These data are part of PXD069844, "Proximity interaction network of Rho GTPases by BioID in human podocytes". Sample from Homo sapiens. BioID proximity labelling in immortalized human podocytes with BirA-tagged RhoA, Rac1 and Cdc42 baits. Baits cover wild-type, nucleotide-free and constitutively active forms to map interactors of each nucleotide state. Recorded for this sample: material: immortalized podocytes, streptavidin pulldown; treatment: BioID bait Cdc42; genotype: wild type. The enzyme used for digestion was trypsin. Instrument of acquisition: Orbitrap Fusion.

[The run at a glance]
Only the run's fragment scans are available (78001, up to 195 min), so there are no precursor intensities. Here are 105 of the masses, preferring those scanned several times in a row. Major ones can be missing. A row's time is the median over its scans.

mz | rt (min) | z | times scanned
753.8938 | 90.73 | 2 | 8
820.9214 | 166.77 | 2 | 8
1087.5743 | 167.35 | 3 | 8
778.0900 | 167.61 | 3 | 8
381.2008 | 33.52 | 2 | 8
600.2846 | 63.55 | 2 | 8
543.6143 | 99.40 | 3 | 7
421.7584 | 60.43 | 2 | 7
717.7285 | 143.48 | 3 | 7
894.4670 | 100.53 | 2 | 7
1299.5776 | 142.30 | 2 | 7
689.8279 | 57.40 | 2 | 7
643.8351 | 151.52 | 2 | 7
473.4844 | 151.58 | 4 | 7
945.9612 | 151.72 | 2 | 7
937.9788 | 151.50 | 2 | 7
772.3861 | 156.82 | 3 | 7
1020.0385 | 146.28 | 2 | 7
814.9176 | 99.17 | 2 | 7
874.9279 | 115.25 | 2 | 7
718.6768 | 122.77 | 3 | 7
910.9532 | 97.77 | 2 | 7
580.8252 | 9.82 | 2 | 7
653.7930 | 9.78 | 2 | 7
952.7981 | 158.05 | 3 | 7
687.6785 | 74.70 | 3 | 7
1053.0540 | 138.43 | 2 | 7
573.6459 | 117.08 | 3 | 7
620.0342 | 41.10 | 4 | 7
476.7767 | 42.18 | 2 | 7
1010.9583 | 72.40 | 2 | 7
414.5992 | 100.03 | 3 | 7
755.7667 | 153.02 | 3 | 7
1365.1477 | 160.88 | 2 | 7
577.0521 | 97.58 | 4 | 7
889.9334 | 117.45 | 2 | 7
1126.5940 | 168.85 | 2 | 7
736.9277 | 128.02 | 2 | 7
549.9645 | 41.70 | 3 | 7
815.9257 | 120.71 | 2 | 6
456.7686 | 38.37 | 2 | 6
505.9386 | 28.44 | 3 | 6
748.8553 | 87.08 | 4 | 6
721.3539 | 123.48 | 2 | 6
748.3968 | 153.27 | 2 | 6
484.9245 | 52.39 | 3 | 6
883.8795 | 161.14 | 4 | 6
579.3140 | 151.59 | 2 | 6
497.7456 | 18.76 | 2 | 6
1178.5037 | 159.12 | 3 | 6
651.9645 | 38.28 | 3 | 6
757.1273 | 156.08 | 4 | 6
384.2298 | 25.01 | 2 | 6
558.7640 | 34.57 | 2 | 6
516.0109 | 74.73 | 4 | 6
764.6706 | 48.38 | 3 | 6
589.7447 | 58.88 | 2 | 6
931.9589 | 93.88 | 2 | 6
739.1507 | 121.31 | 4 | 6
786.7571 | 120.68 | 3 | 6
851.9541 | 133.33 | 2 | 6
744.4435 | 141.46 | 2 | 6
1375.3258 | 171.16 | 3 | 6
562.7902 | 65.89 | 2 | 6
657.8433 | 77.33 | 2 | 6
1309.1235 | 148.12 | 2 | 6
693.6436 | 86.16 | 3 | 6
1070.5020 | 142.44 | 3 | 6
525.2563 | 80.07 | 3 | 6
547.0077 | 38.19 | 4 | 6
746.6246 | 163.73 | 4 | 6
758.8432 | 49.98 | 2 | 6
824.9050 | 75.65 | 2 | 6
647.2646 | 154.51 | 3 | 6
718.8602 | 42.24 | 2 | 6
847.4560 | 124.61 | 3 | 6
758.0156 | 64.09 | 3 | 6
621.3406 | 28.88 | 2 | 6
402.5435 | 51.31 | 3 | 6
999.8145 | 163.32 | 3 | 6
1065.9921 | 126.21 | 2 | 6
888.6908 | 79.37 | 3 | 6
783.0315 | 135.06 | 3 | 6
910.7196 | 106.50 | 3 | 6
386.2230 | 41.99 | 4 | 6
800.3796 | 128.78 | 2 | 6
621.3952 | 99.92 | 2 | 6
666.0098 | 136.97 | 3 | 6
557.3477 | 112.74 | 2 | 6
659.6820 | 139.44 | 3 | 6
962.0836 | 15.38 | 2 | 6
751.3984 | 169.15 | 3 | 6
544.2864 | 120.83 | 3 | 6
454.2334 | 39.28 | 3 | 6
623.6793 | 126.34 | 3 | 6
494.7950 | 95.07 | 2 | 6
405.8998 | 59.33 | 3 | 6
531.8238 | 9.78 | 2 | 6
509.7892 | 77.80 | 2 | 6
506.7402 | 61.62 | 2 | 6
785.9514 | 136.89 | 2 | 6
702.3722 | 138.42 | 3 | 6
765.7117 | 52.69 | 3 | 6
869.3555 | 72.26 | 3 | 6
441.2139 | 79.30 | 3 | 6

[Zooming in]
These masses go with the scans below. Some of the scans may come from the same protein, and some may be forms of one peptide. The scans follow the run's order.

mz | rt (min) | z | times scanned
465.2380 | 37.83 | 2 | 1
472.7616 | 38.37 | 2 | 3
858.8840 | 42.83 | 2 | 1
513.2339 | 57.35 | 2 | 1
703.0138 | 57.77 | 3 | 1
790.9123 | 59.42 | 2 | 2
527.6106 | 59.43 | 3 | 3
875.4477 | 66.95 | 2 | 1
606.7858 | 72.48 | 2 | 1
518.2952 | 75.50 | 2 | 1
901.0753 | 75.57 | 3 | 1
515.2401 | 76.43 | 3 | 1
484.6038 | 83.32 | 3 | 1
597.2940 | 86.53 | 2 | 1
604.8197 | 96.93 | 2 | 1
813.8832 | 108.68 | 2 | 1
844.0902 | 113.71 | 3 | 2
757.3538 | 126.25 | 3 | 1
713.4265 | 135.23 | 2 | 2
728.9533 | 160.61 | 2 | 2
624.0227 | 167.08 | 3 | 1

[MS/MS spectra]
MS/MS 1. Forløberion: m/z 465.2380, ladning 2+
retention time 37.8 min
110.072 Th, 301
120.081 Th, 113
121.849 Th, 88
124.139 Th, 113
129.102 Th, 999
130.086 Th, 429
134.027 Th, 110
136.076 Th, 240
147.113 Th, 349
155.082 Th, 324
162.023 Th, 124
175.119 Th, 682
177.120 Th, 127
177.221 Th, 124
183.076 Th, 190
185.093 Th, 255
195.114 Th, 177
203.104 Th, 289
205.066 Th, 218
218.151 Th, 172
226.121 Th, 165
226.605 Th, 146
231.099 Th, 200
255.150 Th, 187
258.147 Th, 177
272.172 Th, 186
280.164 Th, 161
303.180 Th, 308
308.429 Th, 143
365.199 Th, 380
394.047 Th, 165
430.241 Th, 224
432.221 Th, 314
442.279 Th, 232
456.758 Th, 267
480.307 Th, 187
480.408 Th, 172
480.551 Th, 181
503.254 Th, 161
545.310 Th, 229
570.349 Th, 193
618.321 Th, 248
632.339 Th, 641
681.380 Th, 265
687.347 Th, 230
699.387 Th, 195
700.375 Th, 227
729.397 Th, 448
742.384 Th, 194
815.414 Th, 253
Top candidate: EAPSIEQR
Conf.: confident, 99%
Alternative assignments: none found
Identified fragments:
y1: 175.12
y2: 303.18
y3: 432.22
y4: 545.31
y5: 632.34
y6: 729.40
y6 2+: 365.20
b2-H2O: 183.08

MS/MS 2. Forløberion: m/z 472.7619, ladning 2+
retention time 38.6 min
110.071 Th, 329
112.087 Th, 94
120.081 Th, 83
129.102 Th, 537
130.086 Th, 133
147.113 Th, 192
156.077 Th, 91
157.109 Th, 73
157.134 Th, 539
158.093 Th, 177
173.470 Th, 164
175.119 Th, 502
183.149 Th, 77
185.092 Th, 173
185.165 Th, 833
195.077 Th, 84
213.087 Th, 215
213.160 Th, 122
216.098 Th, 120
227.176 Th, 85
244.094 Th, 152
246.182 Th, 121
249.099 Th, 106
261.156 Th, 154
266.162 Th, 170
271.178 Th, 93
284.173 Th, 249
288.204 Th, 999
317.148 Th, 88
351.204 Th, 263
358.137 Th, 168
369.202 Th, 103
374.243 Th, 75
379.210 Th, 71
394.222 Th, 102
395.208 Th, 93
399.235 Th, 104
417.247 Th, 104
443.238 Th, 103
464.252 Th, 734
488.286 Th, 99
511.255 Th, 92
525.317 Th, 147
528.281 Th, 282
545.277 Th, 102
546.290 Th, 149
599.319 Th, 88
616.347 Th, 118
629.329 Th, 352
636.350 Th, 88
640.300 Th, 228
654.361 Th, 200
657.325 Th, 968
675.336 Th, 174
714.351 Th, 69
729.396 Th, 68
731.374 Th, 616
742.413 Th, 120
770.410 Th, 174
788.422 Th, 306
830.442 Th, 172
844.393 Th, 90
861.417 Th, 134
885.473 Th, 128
Top candidate: RLEEELR
Conf.: probable, 90%
Alternative assignments: none found
Identified fragments:
y1: 175.12
y2: 288.20
y3: 417.25
y4: 546.29
y5: 675.34
y6: 788.42
b3: 399.24
b4: 528.28
b5: 657.33
b6: 770.41
y1-H2O: 157.11
y1-NH3: 158.09
y2-NH3: 271.18
b4-NH3: 511.26
b5-NH3: 640.30
a5: 629.33
a6: 742.41
prec-NH3 2+: 464.25
immonium R-NH3: 112.09

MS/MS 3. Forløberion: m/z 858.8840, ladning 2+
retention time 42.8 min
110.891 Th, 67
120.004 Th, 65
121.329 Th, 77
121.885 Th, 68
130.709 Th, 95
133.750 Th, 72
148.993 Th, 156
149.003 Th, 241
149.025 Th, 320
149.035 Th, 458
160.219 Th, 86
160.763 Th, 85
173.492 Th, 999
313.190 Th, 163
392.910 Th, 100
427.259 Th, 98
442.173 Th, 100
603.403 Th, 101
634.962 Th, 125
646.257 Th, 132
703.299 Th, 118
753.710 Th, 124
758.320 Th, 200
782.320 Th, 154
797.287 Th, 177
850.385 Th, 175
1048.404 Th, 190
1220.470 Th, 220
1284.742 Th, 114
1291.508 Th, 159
Top candidate: LAQLAGDHEC[Carboxymethyl]GSSSQR
Conf.: probable, 90%
Alternative assignments: none found
Identified fragments:
y7: 782.32
y11: 1220.47
y12: 1291.51
y12 2+: 646.26
b3: 313.19
y14-NH3 2+: 758.32
prec-NH3 2+: 850.39

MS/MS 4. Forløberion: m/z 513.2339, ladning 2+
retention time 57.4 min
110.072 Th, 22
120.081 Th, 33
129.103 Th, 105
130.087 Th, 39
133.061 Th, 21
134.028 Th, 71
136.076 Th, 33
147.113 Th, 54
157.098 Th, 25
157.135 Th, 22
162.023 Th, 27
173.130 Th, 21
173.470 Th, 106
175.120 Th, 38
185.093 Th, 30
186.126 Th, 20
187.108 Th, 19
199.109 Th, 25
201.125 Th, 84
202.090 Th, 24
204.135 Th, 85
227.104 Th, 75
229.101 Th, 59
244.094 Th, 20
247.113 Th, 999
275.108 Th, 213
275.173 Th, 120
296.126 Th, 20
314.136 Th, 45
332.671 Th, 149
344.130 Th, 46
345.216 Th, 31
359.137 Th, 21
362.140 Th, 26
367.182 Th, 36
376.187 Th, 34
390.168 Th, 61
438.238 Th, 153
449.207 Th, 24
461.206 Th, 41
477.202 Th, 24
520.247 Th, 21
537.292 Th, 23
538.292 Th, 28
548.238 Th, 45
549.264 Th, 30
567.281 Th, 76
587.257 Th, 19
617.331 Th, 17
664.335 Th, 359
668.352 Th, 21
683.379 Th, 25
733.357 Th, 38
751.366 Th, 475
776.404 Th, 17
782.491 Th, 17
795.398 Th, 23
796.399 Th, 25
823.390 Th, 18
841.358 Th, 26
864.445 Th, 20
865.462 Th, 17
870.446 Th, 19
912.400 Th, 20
Top candidate: C[Carboxymethyl]LSPEYAGK
Conf.: confident, 99%
Alternative assignments: none found
Identified fragments:
y1: 147.11
y2: 204.14
y3: 275.17
y4: 438.24
y5: 567.28
y6: 664.34
y6 2+: 332.67
y7: 751.37
y7 2+: 376.19
y8: 864.45
b2: 275.11
b3: 362.14
y1-H2O: 129.10
y1-NH3: 130.09
y2-H2O: 186.13
y2-NH3: 187.11
y7-H2O: 733.36
y7-H2O 2+: 367.18
b3-H2O: 344.13
a1: 134.03
a2: 247.11
internal SP-CO: 157.10
internal LS-CO: 173.13
internal SP: 185.09
internal PE-CO: 199.11
internal LS: 201.13
internal PE: 227.10
internal SPE-H2O: 296.13
internal SPE: 314.14
internal PEY: 390.17
internal PEYA: 461.21
internal SPEY: 477.20
immonium Y: 136.08

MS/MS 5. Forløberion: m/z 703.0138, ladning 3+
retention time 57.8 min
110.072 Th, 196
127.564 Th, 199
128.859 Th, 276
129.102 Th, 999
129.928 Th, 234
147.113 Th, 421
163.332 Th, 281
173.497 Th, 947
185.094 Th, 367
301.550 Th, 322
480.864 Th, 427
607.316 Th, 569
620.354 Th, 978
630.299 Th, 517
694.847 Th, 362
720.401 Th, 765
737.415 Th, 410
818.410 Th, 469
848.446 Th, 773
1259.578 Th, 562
Top candidate: KYVTDIQPSEQNESNINK
Conf.: probable, 90%
Alternative assignments: none found
Identified fragments:
y1: 147.11
y7: 818.41
y11: 1259.58
y11 2+: 630.30
b5: 607.32
b6: 720.40
b7: 848.45
y1-H2O: 129.10
internal PS: 185.09

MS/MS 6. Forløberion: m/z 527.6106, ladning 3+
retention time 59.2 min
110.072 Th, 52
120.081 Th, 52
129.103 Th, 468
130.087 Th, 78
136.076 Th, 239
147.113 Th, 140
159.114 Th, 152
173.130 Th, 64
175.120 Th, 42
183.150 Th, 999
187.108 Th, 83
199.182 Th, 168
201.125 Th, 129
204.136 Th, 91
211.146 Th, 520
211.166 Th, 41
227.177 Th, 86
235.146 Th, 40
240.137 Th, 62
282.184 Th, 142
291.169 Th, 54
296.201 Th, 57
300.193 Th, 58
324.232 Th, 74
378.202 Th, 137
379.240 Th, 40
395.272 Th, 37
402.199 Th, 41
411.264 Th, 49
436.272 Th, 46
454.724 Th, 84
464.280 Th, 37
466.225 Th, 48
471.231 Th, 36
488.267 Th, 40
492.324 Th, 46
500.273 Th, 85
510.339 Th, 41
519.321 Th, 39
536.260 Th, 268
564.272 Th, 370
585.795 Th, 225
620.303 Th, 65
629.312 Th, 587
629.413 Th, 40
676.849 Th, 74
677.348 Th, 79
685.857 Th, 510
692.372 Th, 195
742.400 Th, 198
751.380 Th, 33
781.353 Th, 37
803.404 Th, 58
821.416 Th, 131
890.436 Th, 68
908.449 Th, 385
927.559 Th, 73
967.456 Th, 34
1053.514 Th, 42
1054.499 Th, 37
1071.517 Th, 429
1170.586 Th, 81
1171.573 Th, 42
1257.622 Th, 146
Top candidate: PLISVYSEKGESSGK
Conf.: probable, 90%
Alternative assignments: none found
Identified fragments:
y1: 147.11
y2: 204.14
y3: 291.17
y4: 378.20
y6: 564.27
y7: 692.37
y8: 821.42
y9: 908.45
y9 2+: 454.72
y10: 1071.52
y10 2+: 536.26
y11: 1170.59
y11 2+: 585.80
y12: 1257.62
y12 2+: 629.31
y13 2+: 685.86
y14 2+: 742.40
b2: 211.15
b3: 324.23
b4: 411.26
b5: 510.34
y1-H2O: 129.10
y1-NH3: 130.09
y2-NH3: 187.11
y8-H2O: 803.40
y8-H2O 2+: 402.20
y9-H2O: 890.44
y10-H2O: 1053.51
y10-NH3: 1054.50
y12-H2O 2+: 620.30
y13-H2O 2+: 676.85
y13-NH3 2+: 677.35
b5-H2O: 492.32
a2: 183.15
internal IS-CO: 173.13
internal IS: 201.13
immonium Y: 136.08

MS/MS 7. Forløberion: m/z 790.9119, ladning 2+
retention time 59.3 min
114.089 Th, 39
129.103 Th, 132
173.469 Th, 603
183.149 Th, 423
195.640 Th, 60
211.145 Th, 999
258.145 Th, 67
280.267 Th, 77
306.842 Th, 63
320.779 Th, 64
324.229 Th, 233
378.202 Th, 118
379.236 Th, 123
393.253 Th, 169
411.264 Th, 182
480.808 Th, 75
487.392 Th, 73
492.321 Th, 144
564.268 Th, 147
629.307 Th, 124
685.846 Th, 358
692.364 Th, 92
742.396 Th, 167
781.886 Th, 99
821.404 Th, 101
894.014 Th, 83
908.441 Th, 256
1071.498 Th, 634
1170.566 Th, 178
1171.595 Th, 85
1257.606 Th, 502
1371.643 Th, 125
Same neutral mass as scan 6, at another charge and at about the same time. Recurring here: that scan's y8, y9, y10, y11, y12, y12 2+, y13 2+ and y14 2+.
Top candidate: PLISVYSEKGESSGK
Conf.: probable, 90%
Alternative assignments: none found
Identified fragments:
y4: 378.20
y6: 564.27
y7: 692.36
y8: 821.40
y9: 908.44
y10: 1071.50
y11: 1170.57
y12: 1257.61
y12 2+: 629.31
y13 2+: 685.85
y14 2+: 742.40
b2: 211.15
b3: 324.23
b4: 411.26
y1-H2O: 129.10
b4-H2O: 393.25
b5-H2O: 492.32
a2: 183.15
internal EK: 258.15

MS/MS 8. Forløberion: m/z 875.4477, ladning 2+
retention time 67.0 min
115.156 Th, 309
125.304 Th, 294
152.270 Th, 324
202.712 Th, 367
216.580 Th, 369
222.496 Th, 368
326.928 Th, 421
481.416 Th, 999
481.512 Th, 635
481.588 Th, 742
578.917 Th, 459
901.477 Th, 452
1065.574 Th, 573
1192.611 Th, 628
Top candidate: LSAQSAQYSQQLQAAR
Conf.: possible, 60%
Alternative assignments: none found
Identified fragments:
y8: 901.48
y10: 1192.61

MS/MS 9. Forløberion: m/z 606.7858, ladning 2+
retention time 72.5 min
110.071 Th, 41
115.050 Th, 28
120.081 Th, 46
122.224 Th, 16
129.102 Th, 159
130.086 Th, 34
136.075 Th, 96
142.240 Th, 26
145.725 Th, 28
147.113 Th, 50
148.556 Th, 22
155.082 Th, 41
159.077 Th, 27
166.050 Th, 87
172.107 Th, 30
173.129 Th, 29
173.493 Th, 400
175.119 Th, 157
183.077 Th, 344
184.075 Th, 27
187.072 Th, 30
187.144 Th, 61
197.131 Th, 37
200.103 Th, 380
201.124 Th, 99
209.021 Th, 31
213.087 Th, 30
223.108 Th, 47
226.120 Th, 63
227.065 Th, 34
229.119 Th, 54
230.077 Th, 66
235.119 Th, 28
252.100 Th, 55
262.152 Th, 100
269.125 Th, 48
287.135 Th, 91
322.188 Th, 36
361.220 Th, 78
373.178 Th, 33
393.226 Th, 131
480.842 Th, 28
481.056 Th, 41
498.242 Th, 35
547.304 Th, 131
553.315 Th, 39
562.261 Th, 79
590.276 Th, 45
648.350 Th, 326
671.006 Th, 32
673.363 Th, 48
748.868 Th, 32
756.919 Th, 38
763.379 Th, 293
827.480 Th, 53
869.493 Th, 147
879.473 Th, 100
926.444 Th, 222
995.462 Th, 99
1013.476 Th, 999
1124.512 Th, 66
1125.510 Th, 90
Top candidate: AQSYDTWVSR
Conf.: confident, 99%
Alternative assignments: none found
Identified fragments:
y1: 175.12
y2: 262.15
y3: 361.22
y4: 547.30
y5: 648.35
y6: 763.38
y7: 926.44
y8: 1013.48
b2: 200.10
b3: 287.14
y8-H2O: 995.46
y8-H2O 2+: 498.24
y9-NH3: 1124.51
y9-H2O 2+: 562.26
b2-NH3: 183.08
b3-H2O: 269.13
a2: 172.11
immonium Y: 136.08
y9-NH3 isotope: 1125.51

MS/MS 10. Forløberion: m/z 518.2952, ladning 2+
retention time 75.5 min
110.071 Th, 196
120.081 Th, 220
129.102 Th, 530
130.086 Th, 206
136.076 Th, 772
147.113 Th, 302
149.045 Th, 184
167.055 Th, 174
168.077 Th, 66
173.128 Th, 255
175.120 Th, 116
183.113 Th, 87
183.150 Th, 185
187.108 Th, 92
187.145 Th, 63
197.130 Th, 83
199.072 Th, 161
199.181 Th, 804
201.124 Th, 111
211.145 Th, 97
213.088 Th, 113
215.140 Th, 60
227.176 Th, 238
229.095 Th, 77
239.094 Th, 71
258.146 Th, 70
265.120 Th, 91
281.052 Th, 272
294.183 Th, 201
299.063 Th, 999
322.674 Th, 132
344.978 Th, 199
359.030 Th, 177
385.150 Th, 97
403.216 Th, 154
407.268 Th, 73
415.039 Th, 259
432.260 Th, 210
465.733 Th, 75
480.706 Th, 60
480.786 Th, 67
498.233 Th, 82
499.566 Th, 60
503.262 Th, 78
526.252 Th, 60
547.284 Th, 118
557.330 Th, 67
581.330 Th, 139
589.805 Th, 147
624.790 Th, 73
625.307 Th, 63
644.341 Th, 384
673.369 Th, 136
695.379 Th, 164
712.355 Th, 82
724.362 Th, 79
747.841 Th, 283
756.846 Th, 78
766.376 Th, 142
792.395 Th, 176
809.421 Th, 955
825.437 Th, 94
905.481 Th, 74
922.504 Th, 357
Top candidate: ILNNSSIFK
Conf.: confident, 99%
Alternative assignments: none found
Identified fragments:
y1: 147.11
y2: 294.18
y3: 407.27
y5: 581.33
y6: 695.38
y7: 809.42
y8: 922.50
b2: 227.18
y1-H2O: 129.10
y1-NH3: 130.09
y7-NH3: 792.40
y8-NH3: 905.48
a2: 199.18
immonium F: 120.08

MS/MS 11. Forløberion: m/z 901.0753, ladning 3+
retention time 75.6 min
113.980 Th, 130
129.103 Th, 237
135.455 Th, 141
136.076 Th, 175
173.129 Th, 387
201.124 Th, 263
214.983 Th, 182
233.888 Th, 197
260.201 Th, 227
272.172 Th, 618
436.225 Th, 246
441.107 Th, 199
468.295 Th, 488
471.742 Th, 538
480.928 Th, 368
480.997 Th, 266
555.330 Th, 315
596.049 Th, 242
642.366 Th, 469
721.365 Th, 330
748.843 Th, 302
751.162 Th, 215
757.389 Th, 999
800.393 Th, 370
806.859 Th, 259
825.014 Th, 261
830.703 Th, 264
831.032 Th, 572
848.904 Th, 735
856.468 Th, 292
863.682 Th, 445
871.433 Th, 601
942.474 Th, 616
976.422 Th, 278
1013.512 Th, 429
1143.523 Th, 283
Top candidate: SRNLEEAAAAEQGGGC[Carboxymethyl]DQVDSSPVPR
Conf.: probable, 90%
Alternative assignments: none found
Identified fragments:
y2: 272.17
y4: 468.30
y5: 555.33
y6: 642.37
y7: 757.39
y8: 856.47
b7: 800.39
b8: 871.43
b8 2+: 436.23
b9: 942.47
b9 2+: 471.74
b10: 1013.51

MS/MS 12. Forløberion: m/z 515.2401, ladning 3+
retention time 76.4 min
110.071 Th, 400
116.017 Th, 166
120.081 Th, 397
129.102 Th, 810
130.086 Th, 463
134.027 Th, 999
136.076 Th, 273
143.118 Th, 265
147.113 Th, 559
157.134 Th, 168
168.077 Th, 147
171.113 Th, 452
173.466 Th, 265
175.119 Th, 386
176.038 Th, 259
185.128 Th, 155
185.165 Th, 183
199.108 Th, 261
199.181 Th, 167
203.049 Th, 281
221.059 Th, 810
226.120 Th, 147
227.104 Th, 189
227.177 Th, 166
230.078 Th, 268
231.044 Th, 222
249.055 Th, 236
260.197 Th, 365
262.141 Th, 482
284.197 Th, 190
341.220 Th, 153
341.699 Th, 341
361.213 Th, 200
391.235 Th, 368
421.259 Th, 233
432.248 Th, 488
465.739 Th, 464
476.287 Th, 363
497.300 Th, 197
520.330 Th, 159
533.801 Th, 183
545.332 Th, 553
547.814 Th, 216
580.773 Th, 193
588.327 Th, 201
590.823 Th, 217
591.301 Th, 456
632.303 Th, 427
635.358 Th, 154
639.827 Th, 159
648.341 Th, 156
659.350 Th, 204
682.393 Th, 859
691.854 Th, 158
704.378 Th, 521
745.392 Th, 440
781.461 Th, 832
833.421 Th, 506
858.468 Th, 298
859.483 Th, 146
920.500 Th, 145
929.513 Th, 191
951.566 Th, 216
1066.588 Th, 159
Top candidate: C[Carboxymethyl]SDNDGIVHIAVDK
Conf.: confident, 99%
Alternative assignments: none found
Identified fragments:
y1: 147.11
y2: 262.14
y3: 361.21
y4: 432.25
y5: 545.33
y6: 682.39
y6 2+: 341.70
y7: 781.46
y7 2+: 391.24
y9: 951.57
y9 2+: 476.29
y10: 1066.59
y10 2+: 533.80
y11 2+: 590.82
y12 2+: 648.34
y13 2+: 691.85
b2: 249.06
y1-H2O: 129.10
y1-NH3: 130.09
y12-NH3 2+: 639.83
b2-H2O: 231.04
a1: 134.03
a2: 221.06
internal IA-CO: 157.13
internal IA: 185.13
internal DN: 230.08
internal VHIA: 421.26
immonium H: 110.07
Probable second peptide in the scan: VALLEDVNR/2 at m/z 514.79, with b2 171.11, y1 175.12, b3 284.20, y5 632.30, y6 745.39, y7 858.47, y8 929.51

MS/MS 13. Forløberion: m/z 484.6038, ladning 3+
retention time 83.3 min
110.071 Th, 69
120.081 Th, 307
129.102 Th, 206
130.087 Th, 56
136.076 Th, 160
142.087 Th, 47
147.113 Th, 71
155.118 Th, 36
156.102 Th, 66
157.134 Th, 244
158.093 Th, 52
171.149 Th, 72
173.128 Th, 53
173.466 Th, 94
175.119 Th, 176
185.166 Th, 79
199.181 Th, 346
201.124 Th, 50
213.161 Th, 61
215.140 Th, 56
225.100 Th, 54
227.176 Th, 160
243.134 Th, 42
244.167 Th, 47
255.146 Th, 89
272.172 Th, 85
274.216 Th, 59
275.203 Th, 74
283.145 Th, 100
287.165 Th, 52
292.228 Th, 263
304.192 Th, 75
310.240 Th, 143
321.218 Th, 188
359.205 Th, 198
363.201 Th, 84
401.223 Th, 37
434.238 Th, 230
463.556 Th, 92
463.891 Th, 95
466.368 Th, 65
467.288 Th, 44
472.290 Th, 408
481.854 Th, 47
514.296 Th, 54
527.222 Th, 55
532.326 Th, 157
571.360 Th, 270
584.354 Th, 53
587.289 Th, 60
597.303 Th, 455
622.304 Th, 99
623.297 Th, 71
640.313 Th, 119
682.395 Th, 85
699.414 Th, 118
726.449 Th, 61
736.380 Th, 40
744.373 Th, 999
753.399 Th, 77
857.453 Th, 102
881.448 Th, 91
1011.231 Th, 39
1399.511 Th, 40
Top candidate: NSSHTLLQVLSPR
Conf.: confident, 99%
Alternative assignments: none found
Identified fragments:
y1: 175.12
y2: 272.17
y3: 359.21
y4: 472.29
y5: 571.36
y6: 699.41
b5: 527.22
b6: 640.31
b7: 753.40
b8: 881.45
y1-NH3: 158.09
y2-NH3: 255.15
y6-NH3: 682.40
b6-H2O: 622.30
immonium H: 110.07

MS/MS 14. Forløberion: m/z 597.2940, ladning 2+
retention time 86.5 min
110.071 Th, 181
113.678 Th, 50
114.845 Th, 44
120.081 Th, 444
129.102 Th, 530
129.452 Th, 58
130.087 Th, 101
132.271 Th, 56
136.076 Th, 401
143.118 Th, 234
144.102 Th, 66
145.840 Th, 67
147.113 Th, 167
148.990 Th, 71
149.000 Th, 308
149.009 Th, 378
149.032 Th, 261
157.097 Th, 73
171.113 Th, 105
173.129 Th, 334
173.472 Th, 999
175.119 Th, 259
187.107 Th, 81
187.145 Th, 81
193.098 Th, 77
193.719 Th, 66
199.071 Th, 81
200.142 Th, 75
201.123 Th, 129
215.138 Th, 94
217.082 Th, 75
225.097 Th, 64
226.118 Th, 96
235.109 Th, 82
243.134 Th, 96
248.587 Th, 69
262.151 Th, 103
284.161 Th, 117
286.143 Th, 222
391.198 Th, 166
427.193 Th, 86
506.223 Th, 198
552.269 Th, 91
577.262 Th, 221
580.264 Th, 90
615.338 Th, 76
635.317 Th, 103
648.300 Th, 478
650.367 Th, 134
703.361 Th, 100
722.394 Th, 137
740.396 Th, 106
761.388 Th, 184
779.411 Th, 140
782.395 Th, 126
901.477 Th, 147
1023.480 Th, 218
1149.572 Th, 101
Top candidate: AVDFLAAN[Deamidated]ESR
Conf.: confident, 99%
Alternative assignments: none found
Identified fragments:
y1: 175.12
y2: 262.15
y3: 391.20
y4: 506.22
y5: 577.26
y6: 648.30
y7: 761.39
y9: 1023.48
b2: 171.11
b3: 286.14
a2: 143.12
immonium F: 120.08

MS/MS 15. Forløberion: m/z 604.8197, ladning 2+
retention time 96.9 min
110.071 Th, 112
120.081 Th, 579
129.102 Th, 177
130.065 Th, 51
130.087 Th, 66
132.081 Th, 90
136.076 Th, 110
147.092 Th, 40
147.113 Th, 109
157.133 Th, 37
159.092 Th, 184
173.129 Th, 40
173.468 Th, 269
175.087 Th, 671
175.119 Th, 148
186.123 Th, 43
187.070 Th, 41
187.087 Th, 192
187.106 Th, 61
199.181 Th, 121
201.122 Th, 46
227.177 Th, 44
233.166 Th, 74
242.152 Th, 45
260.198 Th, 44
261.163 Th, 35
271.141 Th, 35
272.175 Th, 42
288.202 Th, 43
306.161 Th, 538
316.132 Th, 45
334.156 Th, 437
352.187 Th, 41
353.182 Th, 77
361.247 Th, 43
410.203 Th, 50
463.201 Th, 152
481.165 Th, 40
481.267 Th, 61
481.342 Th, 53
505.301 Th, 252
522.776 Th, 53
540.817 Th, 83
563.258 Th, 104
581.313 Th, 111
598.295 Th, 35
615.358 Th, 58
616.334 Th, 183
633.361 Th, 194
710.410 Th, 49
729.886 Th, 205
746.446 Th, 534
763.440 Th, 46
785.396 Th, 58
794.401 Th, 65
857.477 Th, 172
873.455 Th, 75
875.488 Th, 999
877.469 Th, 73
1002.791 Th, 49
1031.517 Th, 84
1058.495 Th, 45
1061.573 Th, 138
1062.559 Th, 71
Top candidate: FWELQGSTLK
Conf.: confident, 99%
Alternative assignments: none found
Identified fragments:
y1: 147.11
y2: 260.20
y3: 361.25
y5: 505.30
y6: 633.36
y7: 746.45
y8: 875.49
y9: 1061.57
b2: 334.16
b3: 463.20
y1-H2O: 129.10
y1-NH3: 130.09
y6-NH3: 616.33
y8-H2O: 857.48
y9-NH3 2+: 522.78
a2: 306.16
internal LQ: 242.15
internal WE: 316.13
immonium F: 120.08
immonium W: 159.09

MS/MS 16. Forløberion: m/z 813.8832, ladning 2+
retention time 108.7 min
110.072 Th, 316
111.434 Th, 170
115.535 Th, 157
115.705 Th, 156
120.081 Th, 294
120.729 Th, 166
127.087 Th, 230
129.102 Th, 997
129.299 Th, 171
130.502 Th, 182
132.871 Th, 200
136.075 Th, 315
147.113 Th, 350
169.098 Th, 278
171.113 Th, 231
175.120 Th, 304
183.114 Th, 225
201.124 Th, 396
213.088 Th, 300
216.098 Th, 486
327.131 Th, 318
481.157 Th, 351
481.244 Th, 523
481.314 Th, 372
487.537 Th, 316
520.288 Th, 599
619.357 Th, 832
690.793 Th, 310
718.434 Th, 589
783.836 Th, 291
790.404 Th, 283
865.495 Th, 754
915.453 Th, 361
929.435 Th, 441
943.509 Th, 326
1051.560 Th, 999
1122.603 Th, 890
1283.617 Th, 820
Top candidate: TNQC[Carboxymethyl]AGEFVVTFPR
Conf.: confident, 99%
Alternative assignments: none found
Identified fragments:
y1: 175.12
y4: 520.29
y5: 619.36
y6: 718.43
y7: 865.50
y9: 1051.56
y10: 1122.60
y11: 1283.62
b2: 216.10
b3-NH3: 327.13
internal VT-H2O: 183.11
internal VT: 201.12
immonium F: 120.08

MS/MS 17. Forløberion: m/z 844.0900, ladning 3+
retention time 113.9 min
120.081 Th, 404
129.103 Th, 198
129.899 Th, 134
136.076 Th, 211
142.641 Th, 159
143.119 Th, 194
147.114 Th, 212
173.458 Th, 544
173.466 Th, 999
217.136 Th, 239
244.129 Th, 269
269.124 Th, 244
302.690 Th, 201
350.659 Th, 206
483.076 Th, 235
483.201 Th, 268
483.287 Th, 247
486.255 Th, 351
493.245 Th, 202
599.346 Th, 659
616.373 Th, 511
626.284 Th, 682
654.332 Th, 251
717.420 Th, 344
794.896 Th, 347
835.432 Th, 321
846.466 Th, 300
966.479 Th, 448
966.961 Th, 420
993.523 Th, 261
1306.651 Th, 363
Top candidate: DKEIIPGNLEDPSEFETPALSTK
Conf.: probable, 90%
Alternative assignments: none found
Identified fragments:
y1: 147.11
y6: 616.37
y7: 717.42
y8: 846.47
y9: 993.52
y12: 1306.65
y18 2+: 966.48
b2: 244.13
b4: 486.26
b5: 599.35
y1-H2O: 129.10
internal PGN: 269.12
internal PGNLED: 626.28
immonium F: 120.08

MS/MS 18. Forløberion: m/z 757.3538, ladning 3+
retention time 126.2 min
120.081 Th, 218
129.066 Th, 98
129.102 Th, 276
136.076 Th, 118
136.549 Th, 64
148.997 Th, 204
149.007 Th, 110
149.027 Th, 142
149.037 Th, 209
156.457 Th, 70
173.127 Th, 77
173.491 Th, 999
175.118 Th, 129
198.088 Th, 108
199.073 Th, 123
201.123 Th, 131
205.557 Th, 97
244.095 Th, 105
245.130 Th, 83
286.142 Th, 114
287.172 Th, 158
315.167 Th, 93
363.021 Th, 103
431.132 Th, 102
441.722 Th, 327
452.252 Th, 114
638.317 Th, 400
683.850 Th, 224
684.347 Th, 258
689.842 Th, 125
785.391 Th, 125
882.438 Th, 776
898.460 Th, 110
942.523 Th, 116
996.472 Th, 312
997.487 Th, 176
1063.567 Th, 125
Top candidate: GTGVSEDGELSIENPFGETFGK
Conf.: probable, 90%
Alternative assignments: none found
Identified fragments:
y4: 452.25
y6: 638.32
y7: 785.39
y8: 882.44
y8 2+: 441.72
b4: 315.17
y1-H2O: 129.10
b3-H2O: 198.09
a4: 287.17
immonium F: 120.08

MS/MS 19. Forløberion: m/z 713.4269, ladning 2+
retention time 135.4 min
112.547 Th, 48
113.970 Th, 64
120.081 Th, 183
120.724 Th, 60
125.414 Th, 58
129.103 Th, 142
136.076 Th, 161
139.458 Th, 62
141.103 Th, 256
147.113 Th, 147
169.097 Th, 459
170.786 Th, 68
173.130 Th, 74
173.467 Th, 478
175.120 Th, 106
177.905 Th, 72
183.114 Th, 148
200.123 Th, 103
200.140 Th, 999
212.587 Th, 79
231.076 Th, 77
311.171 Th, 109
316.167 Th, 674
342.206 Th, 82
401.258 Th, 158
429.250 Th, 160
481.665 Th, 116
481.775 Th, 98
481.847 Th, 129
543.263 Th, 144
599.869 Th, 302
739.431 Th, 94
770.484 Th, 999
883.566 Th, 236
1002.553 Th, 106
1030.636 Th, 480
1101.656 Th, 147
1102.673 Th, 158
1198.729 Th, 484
Top candidate: NIPAFLPNVLSLK
Conf.: confident, 99%
Alternative assignments: none found
Identified fragments:
y1: 147.11
y7: 770.48
y8: 883.57
y9: 1030.64
y11: 1198.73
y11 2+: 599.87
y1-H2O: 129.10
a2: 200.14
internal PA-CO: 141.10
internal PA: 169.10
internal PNV: 311.17
internal PAF: 316.17
internal IPAF: 429.25
immonium F: 120.08

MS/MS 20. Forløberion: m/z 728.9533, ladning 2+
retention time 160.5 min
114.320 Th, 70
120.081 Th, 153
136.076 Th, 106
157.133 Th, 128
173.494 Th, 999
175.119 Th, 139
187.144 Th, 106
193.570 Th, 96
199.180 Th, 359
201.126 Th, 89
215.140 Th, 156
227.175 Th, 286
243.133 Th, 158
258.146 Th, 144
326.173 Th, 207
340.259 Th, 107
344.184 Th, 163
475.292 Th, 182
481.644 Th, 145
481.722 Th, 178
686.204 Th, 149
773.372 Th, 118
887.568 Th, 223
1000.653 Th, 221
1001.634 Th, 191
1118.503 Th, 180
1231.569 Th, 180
Top candidate: LETILSLLVSLQK
Conf.: probable, 90%
Alternative assignments: none found
Identified fragments:
y4: 475.29
y8: 887.57
y9: 1000.65
b2: 243.13
b3: 344.18
y2-NH3: 258.15
b3-H2O: 326.17
a2: 215.14

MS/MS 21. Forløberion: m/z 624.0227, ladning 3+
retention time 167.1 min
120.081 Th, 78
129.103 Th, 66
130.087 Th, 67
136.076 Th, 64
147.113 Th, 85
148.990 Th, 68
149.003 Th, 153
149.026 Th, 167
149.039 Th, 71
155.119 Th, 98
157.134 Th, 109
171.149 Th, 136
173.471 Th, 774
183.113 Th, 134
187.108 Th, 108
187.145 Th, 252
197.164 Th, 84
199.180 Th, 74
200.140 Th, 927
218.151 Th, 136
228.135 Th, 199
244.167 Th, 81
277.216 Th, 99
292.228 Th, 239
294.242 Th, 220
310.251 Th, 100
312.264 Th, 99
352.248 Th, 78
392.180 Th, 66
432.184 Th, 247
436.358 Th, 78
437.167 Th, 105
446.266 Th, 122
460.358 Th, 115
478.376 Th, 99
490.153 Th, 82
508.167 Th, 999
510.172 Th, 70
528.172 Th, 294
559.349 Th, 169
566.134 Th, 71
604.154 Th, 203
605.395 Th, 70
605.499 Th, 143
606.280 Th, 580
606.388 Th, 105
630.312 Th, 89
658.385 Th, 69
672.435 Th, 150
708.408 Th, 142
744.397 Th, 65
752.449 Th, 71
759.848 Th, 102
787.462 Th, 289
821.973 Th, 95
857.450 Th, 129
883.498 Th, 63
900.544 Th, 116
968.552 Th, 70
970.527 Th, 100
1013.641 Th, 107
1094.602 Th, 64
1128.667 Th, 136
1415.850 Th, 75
Top candidate: NINITK[Carboxymethyl]DLLDLLVEAK
Conf.: likely, 75%
Alternative assignments: none found
Identified fragments:
y1: 147.11
y2: 218.15
y4: 446.27
y5: 559.35
y6: 672.44
y7: 787.46
y8: 900.54
y9: 1013.64
y10: 1128.67
y12 2+: 708.41
y14 2+: 821.97
b2: 228.14
b7: 857.45
b8: 970.53
y1-H2O: 129.10
y1-NH3: 130.09
a2: 200.14

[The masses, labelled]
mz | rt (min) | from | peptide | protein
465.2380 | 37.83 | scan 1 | EAPSIEQR | FCHSD1
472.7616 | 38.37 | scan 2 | RLEEELR | -
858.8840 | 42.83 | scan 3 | LAQLAGDHEC[Carboxymethyl]GSSSQR | LEMD3
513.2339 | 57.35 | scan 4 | C[Carboxymethyl]LSPEYAGK | LEMD3
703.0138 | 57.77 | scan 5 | KYVTDIQPSEQNESNINK | SGO2
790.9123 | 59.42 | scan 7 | PLISVYSEKGESSGK | RPL4
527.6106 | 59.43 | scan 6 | PLISVYSEKGESSGK | RPL4
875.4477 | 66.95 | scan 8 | LSAQSAQYSQQLQAAR (uncertain) | FCHSD1, if the peptide is right
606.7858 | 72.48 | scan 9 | AQSYDTWVSR | KDM5A
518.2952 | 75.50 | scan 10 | ILNNSSIFK | SGO2
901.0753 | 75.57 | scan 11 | SRNLEEAAAAEQGGGC[Carboxymethyl]DQVDSSPVPR | LEMD3
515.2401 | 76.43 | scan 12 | C[Carboxymethyl]SDNDGIVHIAVDK | LEMD3
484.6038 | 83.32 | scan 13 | NSSHTLLQVLSPR | KDM5A
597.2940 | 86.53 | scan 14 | AVDFLAAN[Deamidated]ESR | LEMD3
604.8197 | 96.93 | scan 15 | FWELQGSTLK | KDM5A
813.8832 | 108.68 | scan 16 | TNQC[Carboxymethyl]AGEFVVTFPR | KDM5A
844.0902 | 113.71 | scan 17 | DKEIIPGNLEDPSEFETPALSTK | SGO2
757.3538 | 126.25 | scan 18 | GTGVSEDGELSIENPFGETFGK | LEMD3
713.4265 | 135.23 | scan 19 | NIPAFLPNVLSLK | KDM5A
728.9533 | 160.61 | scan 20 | LETILSLLVSLQK | KDM5A
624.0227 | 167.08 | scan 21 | NINITK[Carboxymethyl]DLLDLLVEAK (uncertain) | DDX3X, if the peptide is right

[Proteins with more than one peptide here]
- Scans 3, 4, 11, 12, 14 and 18: 6 peptides of Inner nuclear membrane protein Man1 (LEMD3, Q9Y2U8). These scans cover residues 331-356, 497-518, 538-553, 719-729, 814-827 and 838-846 of its 911 residues.
- Scans 5, 10 and 17: 3 peptides of Shugoshin 2 (SGO2, Q562F6). These scans cover residues 43-51, 594-611 and 750-772 of its 1265 residues.
- Scans 9, 13, 15, 16, 19 and 20: 6 peptides of Lysine-specific demethylase 5A (KDM5A, P29375). These scans cover residues 97-106, 555-568, 736-745, 983-995, 1065-1077 and 1223-1235 of its 1690 residues.